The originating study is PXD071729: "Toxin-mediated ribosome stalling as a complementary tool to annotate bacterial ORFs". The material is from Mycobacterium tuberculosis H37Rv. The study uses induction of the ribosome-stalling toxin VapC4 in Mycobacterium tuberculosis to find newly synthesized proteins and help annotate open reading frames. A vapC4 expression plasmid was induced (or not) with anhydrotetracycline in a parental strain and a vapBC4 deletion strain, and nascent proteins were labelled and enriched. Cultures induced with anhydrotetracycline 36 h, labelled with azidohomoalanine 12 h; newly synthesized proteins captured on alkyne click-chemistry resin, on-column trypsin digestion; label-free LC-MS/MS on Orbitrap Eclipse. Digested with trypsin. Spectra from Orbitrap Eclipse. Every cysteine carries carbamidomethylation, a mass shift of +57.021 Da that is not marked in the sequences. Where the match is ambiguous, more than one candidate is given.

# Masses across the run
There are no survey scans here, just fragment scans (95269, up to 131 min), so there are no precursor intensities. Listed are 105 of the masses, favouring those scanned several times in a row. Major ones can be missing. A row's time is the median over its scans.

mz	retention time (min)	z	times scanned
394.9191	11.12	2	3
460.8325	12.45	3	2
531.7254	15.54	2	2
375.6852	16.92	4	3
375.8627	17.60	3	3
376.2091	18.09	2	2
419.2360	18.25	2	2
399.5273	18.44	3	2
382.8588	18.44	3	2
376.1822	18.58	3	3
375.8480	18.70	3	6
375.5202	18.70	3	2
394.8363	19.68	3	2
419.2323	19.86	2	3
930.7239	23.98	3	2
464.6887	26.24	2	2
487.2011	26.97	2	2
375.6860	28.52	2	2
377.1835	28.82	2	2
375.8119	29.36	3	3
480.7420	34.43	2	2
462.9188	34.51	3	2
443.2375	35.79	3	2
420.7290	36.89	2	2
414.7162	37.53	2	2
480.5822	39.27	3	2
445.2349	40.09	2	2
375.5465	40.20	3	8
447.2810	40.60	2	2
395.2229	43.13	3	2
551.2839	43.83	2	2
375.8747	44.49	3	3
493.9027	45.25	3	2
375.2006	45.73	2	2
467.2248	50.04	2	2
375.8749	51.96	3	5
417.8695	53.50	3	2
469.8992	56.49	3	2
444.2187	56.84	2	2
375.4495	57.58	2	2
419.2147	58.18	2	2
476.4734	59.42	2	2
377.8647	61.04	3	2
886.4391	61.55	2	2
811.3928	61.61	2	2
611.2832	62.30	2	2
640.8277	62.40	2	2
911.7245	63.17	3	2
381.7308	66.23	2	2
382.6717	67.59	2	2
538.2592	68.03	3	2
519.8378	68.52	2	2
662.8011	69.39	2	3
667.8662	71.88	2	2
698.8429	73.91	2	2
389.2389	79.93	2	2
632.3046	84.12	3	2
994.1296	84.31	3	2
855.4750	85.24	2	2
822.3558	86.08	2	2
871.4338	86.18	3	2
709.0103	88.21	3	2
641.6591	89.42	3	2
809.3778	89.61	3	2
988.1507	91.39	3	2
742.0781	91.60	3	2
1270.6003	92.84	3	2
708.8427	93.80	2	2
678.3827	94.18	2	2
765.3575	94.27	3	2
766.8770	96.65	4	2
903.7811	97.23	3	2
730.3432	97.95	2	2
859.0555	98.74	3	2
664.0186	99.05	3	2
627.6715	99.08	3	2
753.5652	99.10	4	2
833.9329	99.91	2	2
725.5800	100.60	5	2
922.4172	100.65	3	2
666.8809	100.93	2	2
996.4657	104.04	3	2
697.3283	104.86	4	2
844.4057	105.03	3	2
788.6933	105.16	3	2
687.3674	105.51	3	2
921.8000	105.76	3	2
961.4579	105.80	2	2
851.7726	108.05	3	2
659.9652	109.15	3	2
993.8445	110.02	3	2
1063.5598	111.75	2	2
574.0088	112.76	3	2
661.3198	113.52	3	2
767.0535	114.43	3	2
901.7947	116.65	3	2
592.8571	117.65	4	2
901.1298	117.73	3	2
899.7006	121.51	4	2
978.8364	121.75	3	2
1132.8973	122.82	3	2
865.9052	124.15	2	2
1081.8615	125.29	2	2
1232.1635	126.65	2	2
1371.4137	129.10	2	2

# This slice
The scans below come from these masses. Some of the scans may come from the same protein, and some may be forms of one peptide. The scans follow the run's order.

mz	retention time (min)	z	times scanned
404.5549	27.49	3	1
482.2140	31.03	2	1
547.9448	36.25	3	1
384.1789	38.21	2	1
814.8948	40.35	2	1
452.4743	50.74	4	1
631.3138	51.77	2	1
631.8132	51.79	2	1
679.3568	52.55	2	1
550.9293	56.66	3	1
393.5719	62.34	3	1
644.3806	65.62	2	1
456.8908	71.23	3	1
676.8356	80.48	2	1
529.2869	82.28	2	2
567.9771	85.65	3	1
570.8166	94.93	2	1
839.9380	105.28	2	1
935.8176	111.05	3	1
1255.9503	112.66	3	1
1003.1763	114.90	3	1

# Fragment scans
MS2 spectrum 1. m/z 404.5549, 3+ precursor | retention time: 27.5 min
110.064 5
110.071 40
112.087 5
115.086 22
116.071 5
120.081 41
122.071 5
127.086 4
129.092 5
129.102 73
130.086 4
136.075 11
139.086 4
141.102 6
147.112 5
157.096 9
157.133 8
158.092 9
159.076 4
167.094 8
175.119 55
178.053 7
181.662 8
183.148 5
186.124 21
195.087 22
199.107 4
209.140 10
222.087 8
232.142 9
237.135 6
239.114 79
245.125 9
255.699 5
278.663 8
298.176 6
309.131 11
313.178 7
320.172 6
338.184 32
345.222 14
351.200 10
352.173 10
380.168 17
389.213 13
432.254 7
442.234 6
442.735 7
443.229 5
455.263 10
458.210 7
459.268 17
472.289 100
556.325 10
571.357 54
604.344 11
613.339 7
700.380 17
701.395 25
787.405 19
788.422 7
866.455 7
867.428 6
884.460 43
Candidate: AAGKPSSGPNLGR
Confidence: 99%
Protein: Conserved protein (Rv3463, I6X7D4)
Labelled peaks: 175.119 y1+ | 232.142 y2+ | 345.222 y3+ | 459.268 y4+ | 556.325 y5+ | 278.663 y5++ | 613.339 y6+ | 700.380 y7+ | 787.405 y8+ | 884.460 y9+ | 442.735 y9++ | 867.428 b10+ | 158.092 y1-NH3+ | 442.234 y4-NH3+ | 866.455 y9-H2O+ | 115.086 a2+ | 112.087 imm R-NH3

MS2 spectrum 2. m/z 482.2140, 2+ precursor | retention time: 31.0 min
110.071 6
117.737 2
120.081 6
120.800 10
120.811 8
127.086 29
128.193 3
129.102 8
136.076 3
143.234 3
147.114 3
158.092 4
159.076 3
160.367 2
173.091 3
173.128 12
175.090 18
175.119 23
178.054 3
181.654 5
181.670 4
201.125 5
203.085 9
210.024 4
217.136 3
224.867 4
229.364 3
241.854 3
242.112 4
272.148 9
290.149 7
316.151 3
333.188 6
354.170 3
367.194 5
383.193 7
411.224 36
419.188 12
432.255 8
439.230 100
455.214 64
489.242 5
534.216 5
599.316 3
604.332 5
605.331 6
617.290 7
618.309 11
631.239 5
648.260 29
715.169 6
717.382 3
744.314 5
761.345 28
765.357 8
Candidate: AMINDEDR
Confidence: 99%
Protein: Possible dioxygenase (Rv3161c, O53311)
Labelled peaks: 175.119 y1+ | 290.149 y2+ | 419.188 y3+ | 534.216 y4+ | 648.260 y5+ | 761.345 y6+ | 203.085 b2+ | 158.092 y1-NH3+ | 631.239 y5-NH3+ | 744.314 y6-NH3+ | 175.090 a2+

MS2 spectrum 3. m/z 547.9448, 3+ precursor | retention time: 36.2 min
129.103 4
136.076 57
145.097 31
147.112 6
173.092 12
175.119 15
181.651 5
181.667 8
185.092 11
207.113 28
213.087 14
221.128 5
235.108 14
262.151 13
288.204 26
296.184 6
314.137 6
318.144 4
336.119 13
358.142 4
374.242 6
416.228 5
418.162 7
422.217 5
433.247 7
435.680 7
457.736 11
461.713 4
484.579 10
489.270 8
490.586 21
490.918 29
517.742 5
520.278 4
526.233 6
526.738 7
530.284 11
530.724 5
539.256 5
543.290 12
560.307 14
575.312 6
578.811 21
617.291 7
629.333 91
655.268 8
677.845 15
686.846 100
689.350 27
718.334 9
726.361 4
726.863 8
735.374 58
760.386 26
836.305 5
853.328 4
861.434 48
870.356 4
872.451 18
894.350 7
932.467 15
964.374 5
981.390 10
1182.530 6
Candidate: TAPDTAGRPAEGTEIR
Confidence: 99%
Protein: Long-chain-fatty-acid--CoA ligase FadD13 (fadD12, O06831)
Labelled peaks: 175.119 y1+ | 288.204 y2+ | 575.312 y5+ | 872.451 y8+ | 543.290 y10++ | 578.811 y11++ | 629.333 y12++ | 686.846 y13++ | 735.374 y14++ | 490.586 y14+++ | 173.092 b2+ | 677.845 y13-H2O++ | 726.361 y14-H2O++ | 726.863 y14-NH3++ | 145.097 a2+ | 185.092 internal PD-CO | 213.087 internal PD | 314.137 internal PDT | 490.918 y14+++ isotope

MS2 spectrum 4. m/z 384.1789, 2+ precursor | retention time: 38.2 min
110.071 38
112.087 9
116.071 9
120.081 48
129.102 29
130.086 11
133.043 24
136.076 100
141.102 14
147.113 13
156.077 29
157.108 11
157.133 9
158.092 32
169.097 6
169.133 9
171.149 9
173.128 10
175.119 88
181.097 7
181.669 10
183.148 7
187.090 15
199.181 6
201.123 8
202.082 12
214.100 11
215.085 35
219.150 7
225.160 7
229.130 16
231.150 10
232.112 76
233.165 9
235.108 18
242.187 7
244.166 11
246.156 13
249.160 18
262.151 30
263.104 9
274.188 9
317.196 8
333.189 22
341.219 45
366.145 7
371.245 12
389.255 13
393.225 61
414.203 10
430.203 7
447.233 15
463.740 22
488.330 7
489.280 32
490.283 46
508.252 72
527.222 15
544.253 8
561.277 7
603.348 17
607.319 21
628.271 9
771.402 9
Candidate: no reliable match

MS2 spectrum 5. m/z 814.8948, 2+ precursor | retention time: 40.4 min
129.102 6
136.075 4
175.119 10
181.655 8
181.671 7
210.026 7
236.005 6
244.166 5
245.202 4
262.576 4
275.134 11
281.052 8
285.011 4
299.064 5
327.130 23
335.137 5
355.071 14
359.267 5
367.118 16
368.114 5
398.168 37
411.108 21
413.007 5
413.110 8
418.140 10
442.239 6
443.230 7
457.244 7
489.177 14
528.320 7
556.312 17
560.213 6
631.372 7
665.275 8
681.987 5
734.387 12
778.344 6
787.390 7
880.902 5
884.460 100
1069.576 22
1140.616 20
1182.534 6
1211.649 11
Candidate: [+42.0106]-TNCAAGKPSSGPNLGR
Confidence: 90%
Protein: Conserved protein (Rv3463, I6X7D4)
Labelled peaks: 175.119 y1+ | 884.460 y9+ | 1069.576 y11+ | 1140.616 y12+ | 1211.649 y13+ | 418.140 b3+ | 489.177 b4+ | 560.213 b5+ | 442.239 y4-NH3+

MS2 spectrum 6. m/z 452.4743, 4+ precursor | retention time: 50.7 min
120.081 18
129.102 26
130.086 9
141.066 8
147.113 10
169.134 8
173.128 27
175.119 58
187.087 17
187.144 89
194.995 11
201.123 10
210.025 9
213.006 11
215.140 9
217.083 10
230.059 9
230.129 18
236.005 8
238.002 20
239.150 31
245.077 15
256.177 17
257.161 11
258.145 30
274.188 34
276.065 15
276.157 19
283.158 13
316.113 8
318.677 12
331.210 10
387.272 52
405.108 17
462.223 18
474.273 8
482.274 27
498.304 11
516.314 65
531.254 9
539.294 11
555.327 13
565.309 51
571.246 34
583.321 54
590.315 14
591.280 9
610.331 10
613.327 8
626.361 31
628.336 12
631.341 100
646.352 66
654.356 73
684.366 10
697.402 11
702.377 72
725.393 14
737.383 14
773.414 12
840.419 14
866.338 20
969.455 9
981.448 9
Candidate: RLGFTDDEVSRPGSDR
Confidence: 60%
Protein: Conserved protein (Rv3463, I6X7D4), if the peptide is right
Labelled peaks: 175.119 y1+ | 531.254 y5+ | 474.273 b4+ | 120.081 imm F
Probable second peptide in the scan: VRPETAADEIVR [z=3] - 256.177 b2+ | 274.188 y2+ | 387.272 y3+ | 482.274 b4+ | 516.314 y4+ | 583.321 b5+ | 631.341 y5+ | 654.356 b6+ | 702.377 y6+ | 725.393 b7+ | 773.414 y7+ | 840.419 b8+

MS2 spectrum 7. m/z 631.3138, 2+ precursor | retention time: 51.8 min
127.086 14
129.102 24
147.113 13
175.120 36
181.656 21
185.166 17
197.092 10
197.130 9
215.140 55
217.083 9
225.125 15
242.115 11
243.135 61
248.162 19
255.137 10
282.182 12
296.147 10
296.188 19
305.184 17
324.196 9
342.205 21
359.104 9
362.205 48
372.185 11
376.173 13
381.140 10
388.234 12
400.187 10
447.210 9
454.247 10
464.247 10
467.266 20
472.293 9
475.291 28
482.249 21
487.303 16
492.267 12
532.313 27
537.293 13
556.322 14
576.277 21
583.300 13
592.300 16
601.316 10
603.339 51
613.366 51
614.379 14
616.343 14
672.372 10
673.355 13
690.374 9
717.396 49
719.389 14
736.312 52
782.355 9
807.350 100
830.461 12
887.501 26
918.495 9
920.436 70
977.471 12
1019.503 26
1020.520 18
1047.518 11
Candidate: ELVIACSQADR
Confidence: 99%
Protein: HTH-type transcriptional regulator RipA (Rv3833, P96245)
Labelled peaks: 175.120 y1+ | 576.277 y5+ | 736.312 y6+ | 807.350 y7+ | 920.436 y8+ | 1019.503 y9+ | 243.135 b2+ | 342.205 b3+ | 225.125 b2-H2O+ | 324.196 b3-H2O+ | 215.140 a2+

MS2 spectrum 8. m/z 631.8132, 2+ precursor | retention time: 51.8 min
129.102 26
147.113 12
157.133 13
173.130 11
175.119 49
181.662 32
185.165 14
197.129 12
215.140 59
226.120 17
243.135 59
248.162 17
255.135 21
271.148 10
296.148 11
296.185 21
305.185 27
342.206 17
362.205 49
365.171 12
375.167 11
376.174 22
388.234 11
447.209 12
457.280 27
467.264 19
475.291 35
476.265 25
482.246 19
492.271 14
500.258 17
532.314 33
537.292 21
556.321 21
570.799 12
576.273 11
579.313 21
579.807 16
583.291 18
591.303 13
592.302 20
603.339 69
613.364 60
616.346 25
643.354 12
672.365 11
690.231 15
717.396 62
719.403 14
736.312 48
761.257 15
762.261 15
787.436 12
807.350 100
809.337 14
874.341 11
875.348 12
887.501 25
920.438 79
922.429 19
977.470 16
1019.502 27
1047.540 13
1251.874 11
Candidate: ELVIACSQADR selected as M+1
Confidence: 98%
Protein: HTH-type transcriptional regulator RipA (Rv3833, P96245)
Labelled peaks: 175.119 y1+ | 576.273 y5+ | 736.312 y6+ | 807.350 y7+ | 920.438 y8+ | 1019.502 y9+ | 243.135 b2+ | 342.206 b3+ | 215.140 a2+

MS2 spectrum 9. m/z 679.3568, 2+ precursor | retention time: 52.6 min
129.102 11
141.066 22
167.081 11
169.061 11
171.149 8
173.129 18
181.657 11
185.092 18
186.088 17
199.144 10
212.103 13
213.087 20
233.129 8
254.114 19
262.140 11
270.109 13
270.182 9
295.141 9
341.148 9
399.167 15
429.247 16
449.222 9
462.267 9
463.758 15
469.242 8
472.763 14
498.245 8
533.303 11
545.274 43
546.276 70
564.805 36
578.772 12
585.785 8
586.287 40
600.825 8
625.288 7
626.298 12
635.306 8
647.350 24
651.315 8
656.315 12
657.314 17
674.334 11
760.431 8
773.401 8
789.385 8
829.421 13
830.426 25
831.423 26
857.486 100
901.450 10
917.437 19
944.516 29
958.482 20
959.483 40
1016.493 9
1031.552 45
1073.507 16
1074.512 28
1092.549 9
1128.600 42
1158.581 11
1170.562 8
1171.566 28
Candidate: GTAPSSPLNATVSR
Confidence: 99%
Protein: Diacylglycerol O-acyltransferase (tgs3, A0A655AEM3)
Labelled peaks: 462.267 y4+ | 533.303 y5+ | 647.350 y6+ | 760.431 y7+ | 857.486 y8+ | 429.247 y8++ | 944.516 y9+ | 472.763 y9++ | 1031.552 y10+ | 1128.600 y11+ | 564.805 y11++ | 463.758 y9-H2O++ | 141.066 b2-H2O+ | 212.103 b3-H2O+

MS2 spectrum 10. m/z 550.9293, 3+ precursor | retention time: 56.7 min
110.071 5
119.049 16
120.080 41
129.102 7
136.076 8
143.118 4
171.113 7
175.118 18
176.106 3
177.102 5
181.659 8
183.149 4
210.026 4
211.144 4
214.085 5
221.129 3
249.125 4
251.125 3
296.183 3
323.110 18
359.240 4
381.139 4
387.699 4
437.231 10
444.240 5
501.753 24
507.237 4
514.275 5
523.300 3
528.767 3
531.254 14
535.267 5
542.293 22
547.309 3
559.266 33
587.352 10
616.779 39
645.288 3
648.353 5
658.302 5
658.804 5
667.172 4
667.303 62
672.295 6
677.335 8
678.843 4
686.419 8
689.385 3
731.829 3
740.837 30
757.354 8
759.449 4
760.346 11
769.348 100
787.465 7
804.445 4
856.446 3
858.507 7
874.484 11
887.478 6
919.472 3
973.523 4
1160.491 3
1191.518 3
Candidate: LGFTDDEVSRPGSDR
Confidence: 99%
Protein: Conserved protein (Rv3463, I6X7D4)
Labelled peaks: 175.118 y1+ | 531.254 y5+ | 387.699 y7++ | 437.231 y8++ | 501.753 y9++ | 559.266 y10++ | 616.779 y11++ | 667.303 y12++ | 740.837 y13++ | 769.348 y14++ | 171.113 b2+ | 757.354 y7-NH3+ | 658.302 y12-H2O++ | 731.829 y13-H2O++ | 760.346 y14-H2O++ | 143.118 a2+ | 221.129 internal FT-CO | 249.125 internal FT | 120.080 imm F | 658.804 y12-H2O++ isotope
Probable second peptide in the scan: QDATVEVAIR [z=2] - 359.240 y3+ | 587.352 y5+ | 686.419 y6+ | 787.465 y7+ | 858.507 y8+

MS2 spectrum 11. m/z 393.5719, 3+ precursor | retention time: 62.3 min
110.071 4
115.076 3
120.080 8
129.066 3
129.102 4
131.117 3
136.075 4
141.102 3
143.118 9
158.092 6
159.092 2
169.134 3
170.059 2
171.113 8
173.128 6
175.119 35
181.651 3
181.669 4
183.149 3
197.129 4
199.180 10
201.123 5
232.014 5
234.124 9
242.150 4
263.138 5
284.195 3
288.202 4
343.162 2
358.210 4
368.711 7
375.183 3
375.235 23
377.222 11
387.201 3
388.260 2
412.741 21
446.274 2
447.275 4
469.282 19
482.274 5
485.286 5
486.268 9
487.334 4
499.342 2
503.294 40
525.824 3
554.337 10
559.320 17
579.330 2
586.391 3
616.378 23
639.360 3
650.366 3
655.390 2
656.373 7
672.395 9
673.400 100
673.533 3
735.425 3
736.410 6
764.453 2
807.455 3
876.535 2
Candidate: AGLIAPLRPDR
Confidence: 99%
Protein: Long-chain-fatty-acid--CoA ligase FadD13 (fadD12, O06831)
Labelled peaks: 175.119 y1+ | 387.201 y3+ | 377.222 y6++ | 412.741 y7++ | 469.282 y8++ | 525.824 y9++ | 554.337 y10++ | 129.066 b2+ | 242.150 b3+ | 158.092 y1-NH3+ | 639.360 y5-NH3+ | 735.425 y6-H2O+ | 736.410 y6-NH3+ | 368.711 y6-NH3++ | 482.274 internal LRPD
Probable second peptide in the scan: LGLQSLR [z=2] - 171.113 b2+ | 284.195 b3+ | 288.202 y2+ | 375.235 y3+ | 503.294 y4+ | 616.378 y5+ | 673.400 y6+

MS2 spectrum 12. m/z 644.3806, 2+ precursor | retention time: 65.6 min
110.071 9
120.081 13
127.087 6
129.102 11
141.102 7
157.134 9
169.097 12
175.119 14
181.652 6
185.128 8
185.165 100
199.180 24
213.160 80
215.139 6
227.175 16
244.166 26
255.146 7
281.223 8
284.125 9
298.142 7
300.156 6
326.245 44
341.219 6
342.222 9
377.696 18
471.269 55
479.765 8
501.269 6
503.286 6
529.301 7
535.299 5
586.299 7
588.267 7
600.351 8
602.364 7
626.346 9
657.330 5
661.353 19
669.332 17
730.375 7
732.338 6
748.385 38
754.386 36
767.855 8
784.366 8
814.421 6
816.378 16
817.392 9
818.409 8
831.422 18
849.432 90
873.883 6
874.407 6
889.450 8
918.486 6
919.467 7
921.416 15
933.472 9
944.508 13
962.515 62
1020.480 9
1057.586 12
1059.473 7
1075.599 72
Candidate: VILLTSGTTGTPK
Confidence: 99%
Protein: Long-chain-fatty-acid--CoA ligase FadD13 (fadD12, O06831)
Labelled peaks: 244.166 y2+ | 503.286 y5+ | 661.353 y7+ | 748.385 y8+ | 849.432 y9+ | 962.515 y10+ | 1075.599 y11+ | 213.160 b2+ | 326.245 b3+ | 129.102 y1-H2O+ | 730.375 y8-H2O+ | 831.422 y9-H2O+ | 944.508 y10-H2O+ | 1057.586 y11-H2O+ | 529.301 y11-H2O++ | 185.165 a2+ | 199.180 internal IL-CO | 215.139 internal LT | 227.175 internal IL

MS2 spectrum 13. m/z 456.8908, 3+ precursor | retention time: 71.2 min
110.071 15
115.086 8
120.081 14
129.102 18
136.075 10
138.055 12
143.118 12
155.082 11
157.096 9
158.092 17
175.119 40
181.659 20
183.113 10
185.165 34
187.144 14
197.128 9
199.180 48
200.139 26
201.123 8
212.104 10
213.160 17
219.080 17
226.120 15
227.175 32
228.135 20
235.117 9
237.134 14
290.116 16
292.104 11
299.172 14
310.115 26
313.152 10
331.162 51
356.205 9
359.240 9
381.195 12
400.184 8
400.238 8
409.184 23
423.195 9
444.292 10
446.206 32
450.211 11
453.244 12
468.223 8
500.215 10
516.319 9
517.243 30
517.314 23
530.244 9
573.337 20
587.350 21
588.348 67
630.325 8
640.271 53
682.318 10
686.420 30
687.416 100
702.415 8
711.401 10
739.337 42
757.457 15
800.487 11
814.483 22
Candidate: NLAM[+15.9949]ALVGDHPGAS
Confidence: 99%
Protein: Possible dioxygenase (Rv3161c, O53311)
Labelled peaks: 331.162 y4+ | 468.223 y5+ | 640.271 y7+ | 739.337 y8+ | 228.135 b2+ | 299.172 b3+ | 446.206 b4+ | 517.243 b5+ | 630.325 b6+ | 313.152 y4-H2O+ | 450.211 y5-H2O+ | 453.244 b5-CH4SO+ | 500.215 b5-NH3+ | 200.139 a2+ | 226.120 internal PGA | 290.116 internal AM[+15.9949]A | 310.115 internal GDH | 409.184 internal VGDH | 110.071 imm H
Probable second peptide in the scan: LLVASALAR [z=2] - 175.119 y1+ | 227.175 b2+ | 359.240 y3+ | 517.314 y5+ | 588.348 y6+ | 687.416 y7+

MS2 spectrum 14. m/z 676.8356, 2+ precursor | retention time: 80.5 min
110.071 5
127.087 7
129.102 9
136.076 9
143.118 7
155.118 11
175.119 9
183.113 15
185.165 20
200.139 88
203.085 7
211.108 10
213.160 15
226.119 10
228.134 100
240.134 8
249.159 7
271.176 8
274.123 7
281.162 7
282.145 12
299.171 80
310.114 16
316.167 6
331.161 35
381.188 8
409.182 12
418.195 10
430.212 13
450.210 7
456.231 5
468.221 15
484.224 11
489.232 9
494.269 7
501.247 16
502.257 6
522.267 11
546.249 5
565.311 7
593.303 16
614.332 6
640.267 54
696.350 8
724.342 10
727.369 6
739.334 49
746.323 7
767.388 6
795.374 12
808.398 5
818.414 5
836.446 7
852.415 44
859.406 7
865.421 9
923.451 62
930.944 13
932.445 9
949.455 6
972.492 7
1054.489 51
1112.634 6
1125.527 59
Relative to scan 13, this peptide measures about 15.99 Da lighter. Shared peaks include scan 13's b2+, b3+, y4+, y5+, y7+ and y8+. Shifted by that mass: that scan's b4+ to 430.212, b5+ to 501.247, b6+ to 614.332.
Candidate: NLAMALVGDHPGAS
Confidence: 99%
Protein: Possible dioxygenase (Rv3161c, O53311)
Labelled peaks: 331.161 y4+ | 468.221 y5+ | 640.267 y7+ | 739.334 y8+ | 852.415 y9+ | 923.451 y10+ | 1054.489 y11+ | 1125.527 y12+ | 228.134 b2+ | 299.171 b3+ | 430.212 b4+ | 501.247 b5+ | 614.332 b6+ | 450.210 y5-H2O+ | 211.108 b2-NH3+ | 281.162 b3-H2O+ | 282.145 b3-NH3+ | 484.224 b5-NH3+ | 200.139 a2+ | 271.176 a3+ | 185.165 internal LV-CO | 203.085 internal AM | 213.160 internal LV | 226.119 internal PGA | 274.123 internal AMA | 310.114 internal GDH | 316.167 internal LAM | 409.182 internal VGDH | 110.071 imm H

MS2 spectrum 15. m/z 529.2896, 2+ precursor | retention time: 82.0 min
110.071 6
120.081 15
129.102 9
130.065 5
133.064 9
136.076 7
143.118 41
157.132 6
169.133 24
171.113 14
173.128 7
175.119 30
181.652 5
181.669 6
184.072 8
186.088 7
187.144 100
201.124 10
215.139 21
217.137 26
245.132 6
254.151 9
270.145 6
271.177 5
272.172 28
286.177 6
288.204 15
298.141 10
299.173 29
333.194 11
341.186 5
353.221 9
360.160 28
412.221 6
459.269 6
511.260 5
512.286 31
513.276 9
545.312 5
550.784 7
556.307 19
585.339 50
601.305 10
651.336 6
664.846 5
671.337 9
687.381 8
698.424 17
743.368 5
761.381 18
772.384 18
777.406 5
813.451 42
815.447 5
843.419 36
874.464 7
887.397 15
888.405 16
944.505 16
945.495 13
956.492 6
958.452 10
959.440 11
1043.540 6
Candidate: IMDLPAEIR
Confidence: 99%
Protein: Long-chain-fatty-acid--CoA ligase FadD13 (fadD12, O06831)
Labelled peaks: 175.119 y1+ | 288.204 y2+ | 585.339 y5+ | 698.424 y6+ | 813.451 y7+ | 245.132 b2+ | 360.160 b3+ | 271.177 y2-NH3+ | 217.137 a2+ | 298.141 internal PAE
Probable second peptide in the scan: TIAVTGSIATDHLMR [z=3] - 215.139 b2+ | 286.177 b3+ | 556.307 y4+ | 671.337 y5+ | 772.384 y6+ | 843.419 y7+ | 1043.540 y9+

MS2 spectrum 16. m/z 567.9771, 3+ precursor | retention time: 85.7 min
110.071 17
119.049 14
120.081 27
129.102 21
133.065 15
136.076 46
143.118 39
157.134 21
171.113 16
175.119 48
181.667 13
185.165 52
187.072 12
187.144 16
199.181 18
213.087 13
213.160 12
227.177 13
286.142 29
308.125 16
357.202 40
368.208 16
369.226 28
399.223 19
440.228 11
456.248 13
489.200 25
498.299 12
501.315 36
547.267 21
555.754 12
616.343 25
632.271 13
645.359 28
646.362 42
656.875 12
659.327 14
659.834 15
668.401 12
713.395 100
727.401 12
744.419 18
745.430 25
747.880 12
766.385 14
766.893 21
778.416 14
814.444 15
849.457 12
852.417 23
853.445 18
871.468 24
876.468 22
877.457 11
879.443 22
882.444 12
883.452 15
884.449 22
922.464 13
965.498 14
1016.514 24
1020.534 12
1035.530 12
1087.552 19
Candidate: LVDAVVAYGTPDAIAAR
Confidence: 99%
Protein: Conserved protein (Rv3463, I6X7D4)
Labelled peaks: 175.119 y1+ | 501.315 y5+ | 616.343 y6+ | 713.395 y7+ | 357.202 y7++ | 814.444 y8+ | 871.468 y9+ | 213.160 b2+ | 399.223 b4+ | 498.299 b5+ | 668.401 b7+ | 853.445 y9-H2O+ | 1016.514 y10-H2O+ | 1087.552 y11-H2O+ | 185.165 a2+ | 286.142 internal VDA | 136.076 imm Y

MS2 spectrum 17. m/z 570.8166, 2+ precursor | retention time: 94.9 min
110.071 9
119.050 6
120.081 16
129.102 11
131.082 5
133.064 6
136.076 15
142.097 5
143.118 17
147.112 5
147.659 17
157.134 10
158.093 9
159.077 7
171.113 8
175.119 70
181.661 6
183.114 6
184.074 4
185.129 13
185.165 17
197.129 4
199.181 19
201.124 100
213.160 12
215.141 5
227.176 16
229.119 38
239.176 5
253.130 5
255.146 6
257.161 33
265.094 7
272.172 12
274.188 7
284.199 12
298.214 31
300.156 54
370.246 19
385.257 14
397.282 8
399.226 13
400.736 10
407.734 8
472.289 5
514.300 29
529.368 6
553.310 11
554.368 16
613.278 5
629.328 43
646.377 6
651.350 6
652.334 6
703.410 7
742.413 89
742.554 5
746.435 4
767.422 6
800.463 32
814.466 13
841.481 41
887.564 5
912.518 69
Candidate: DIAVLDELPR
Confidence: 99%
Protein: Long-chain-fatty-acid--CoA ligase FadD13 (fadD12, O06831)
Labelled peaks: 175.119 y1+ | 272.172 y2+ | 385.257 y3+ | 514.300 y4+ | 629.328 y5+ | 742.413 y6+ | 841.481 y7+ | 912.518 y8+ | 229.119 b2+ | 300.156 b3+ | 399.226 b4+ | 158.093 y1-NH3+ | 255.146 y2-NH3+ | 201.124 a2+ | 143.118 internal AV-CO | 157.134 internal IA-CO | 171.113 internal AV | 185.129 internal IA | 185.165 internal VL-CO | 213.160 internal VL | 284.199 internal IAV | 397.282 internal IAVL

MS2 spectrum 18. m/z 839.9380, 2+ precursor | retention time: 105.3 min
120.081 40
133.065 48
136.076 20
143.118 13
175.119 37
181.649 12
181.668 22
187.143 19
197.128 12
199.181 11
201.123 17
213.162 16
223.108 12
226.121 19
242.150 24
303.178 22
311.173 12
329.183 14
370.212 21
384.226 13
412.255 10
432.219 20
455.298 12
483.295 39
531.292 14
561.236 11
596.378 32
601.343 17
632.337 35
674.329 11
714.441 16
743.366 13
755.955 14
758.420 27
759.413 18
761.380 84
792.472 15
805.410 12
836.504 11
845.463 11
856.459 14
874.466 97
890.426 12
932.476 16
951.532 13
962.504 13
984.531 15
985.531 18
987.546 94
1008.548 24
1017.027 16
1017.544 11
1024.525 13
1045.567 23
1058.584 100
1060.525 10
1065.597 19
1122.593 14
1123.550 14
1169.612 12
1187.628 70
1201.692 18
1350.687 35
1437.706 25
Candidate: AGLSYEALLETVEQR
Confidence: 99%
Protein: Diacylglycerol O-acyltransferase (tgs3, A0A655AEM3)
Labelled peaks: 175.119 y1+ | 303.178 y2+ | 432.219 y3+ | 531.292 y4+ | 632.337 y5+ | 761.380 y6+ | 874.466 y7+ | 987.546 y8+ | 1058.584 y9+ | 1187.628 y10+ | 1350.687 y11+ | 242.150 b3+ | 329.183 b4+ | 805.410 b8+ | 743.366 y6-H2O+ | 856.459 y7-H2O+ | 1169.612 y10-H2O+ | 311.173 b4-H2O+ | 201.123 internal LS | 136.076 imm Y

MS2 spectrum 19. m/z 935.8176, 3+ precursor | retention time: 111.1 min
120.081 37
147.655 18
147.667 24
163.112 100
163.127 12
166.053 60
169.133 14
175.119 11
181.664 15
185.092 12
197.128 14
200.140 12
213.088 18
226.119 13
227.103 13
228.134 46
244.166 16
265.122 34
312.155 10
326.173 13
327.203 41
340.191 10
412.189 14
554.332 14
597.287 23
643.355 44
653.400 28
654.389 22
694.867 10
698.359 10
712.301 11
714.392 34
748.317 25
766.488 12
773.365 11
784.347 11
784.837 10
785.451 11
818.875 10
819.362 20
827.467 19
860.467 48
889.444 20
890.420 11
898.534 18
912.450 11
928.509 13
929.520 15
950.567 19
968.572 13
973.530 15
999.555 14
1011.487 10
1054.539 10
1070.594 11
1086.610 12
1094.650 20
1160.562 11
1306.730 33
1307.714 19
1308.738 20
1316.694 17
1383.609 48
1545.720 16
Candidate: VQVLGGVLTTPELAADAAATAQTSQFVM[+15.9949]
Confidence: 90%
Protein: Possible dioxygenase (Rv3161c, O53311)
Labelled peaks: 166.053 y1+ | 265.122 y2+ | 412.189 y3+ | 228.134 b2+ | 327.203 b3+ | 554.332 b6+ | 653.400 b7+ | 766.488 b8+ | 968.572 b10+ | 950.567 b10-H2O+ | 200.140 a2+ | 597.287 internal PELAAD | 120.081 imm F

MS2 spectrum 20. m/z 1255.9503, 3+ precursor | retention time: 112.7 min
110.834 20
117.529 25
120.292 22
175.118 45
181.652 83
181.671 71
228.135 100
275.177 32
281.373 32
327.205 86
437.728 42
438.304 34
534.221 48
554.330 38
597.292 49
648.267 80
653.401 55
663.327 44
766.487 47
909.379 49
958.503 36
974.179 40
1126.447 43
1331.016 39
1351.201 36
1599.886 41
Against scan 19, the neutral mass is about 960.40 Da heavier. Shared peaks include that scan's b2+, b3+, b6+, b7+ and b8+. Moved by the same mass: that scan's y1+ to 1126.447 (y9+ here).
Candidate: VQVLGGVLTTPELAADAAATAQTSQFVM[+15.9949]AM[+15.9949]INDEDR
Confidence: 90%
Protein: Possible dioxygenase (Rv3161c, O53311)
Labelled peaks: 175.118 y1+ | 534.221 y4+ | 648.267 y5+ | 1126.447 y9+ | 228.135 b2+ | 327.205 b3+ | 554.330 b6+ | 653.401 b7+ | 766.487 b8+ | 597.292 internal PELAAD

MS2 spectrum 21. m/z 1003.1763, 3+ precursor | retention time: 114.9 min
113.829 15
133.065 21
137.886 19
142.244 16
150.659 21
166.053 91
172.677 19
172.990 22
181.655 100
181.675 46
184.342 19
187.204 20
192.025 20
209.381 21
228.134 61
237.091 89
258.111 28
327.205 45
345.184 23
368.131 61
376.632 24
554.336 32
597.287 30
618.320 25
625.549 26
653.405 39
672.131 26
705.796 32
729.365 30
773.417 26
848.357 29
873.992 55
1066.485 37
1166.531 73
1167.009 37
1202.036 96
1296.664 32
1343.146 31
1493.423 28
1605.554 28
Compared with scan 19, this peptide measures about 202.08 Da heavier. Shared peaks include that scan's b2+, b3+, b6+, b7+ and y1+.
Candidate: VQVLGGVLTTPELAADAAATAQTSQFVMAM[+15.9949]
Confidence: 60%
Protein: Possible dioxygenase (Rv3161c, O53311), if the peptide is right
Labelled peaks: 166.053 y1+ | 237.091 y2+ | 368.131 y3+ | 228.134 b2+ | 327.205 b3+ | 554.336 b6+ | 653.405 b7+ | 258.111 internal AAD | 597.287 internal PELAAD

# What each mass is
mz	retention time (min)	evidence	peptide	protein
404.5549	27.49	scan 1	AAGKPSSGPNLGR	Conserved protein (I6X7D4)
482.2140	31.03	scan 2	AMINDEDR	Possible dioxygenase (O53311)
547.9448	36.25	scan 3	TAPDTAGRPAEGTEIR	fadD12
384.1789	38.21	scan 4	unknown	-
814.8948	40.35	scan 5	[+42.0106]-TNCAAGKPSSGPNLGR	Conserved protein (I6X7D4)
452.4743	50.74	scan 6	RLGFTDDEVSRPGSDR (uncertain)	Conserved protein (I6X7D4), if the peptide is right
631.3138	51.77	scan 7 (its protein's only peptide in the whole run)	ELVIACSQADR	HTH-type transcriptional regulator RipA (P96245) (rests on one peptide)
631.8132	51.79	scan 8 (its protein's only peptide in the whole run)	ELVIACSQADR selected as M+1	HTH-type transcriptional regulator RipA (P96245) (rests on one peptide)
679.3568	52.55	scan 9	GTAPSSPLNATVSR	tgs3
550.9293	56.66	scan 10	LGFTDDEVSRPGSDR	Conserved protein (I6X7D4)
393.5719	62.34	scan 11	AGLIAPLRPDR	fadD12
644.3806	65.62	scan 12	VILLTSGTTGTPK	fadD12
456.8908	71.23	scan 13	NLAM[+15.9949]ALVGDHPGAS	Possible dioxygenase (O53311)
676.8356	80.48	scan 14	NLAMALVGDHPGAS	Possible dioxygenase (O53311)
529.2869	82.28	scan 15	IMDLPAEIR	fadD12
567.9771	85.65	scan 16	LVDAVVAYGTPDAIAAR	Conserved protein (I6X7D4)
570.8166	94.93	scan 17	DIAVLDELPR	fadD12
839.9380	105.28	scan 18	AGLSYEALLETVEQR	tgs3
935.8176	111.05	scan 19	VQVLGGVLTTPELAADAAATAQTSQFVM[+15.9949]	Possible dioxygenase (O53311)
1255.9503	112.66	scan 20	VQVLGGVLTTPELAADAAATAQTSQFVM[+15.9949]AM[+15.9949]INDEDR	Possible dioxygenase (O53311)
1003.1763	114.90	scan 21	VQVLGGVLTTPELAADAAATAQTSQFVMAM[+15.9949] (uncertain)	Possible dioxygenase (O53311), if the peptide is right

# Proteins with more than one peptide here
- Scans 1, 5, 10 and 16: 4 peptides of Conserved protein (Rv3463, I6X7D4). These scans cover residues 2-17 and 217-248 of its 285 residues. Scan 6 may belong here too.
- Scans 2, 13, 14, 19 and 20: 4 peptides of Possible dioxygenase (Rv3161c, O53311). These scans cover residues 300-335 and 369-382 of its 382 residues. Scan 21 may belong here too.
- Scans 3, 11, 12, 15 and 17: 5 peptides of Long-chain-fatty-acid--CoA ligase FadD13 (fadD12, O06831). These scans cover residues 16-26, 196-208, 293-301, 357-372 and 509-518 of its 535 residues.
- Scans 9 and 18: 2 peptides of Diacylglycerol O-acyltransferase (tgs3, A0A655AEM3). These scans cover residues 35-49 and 229-242 of its 469 residues.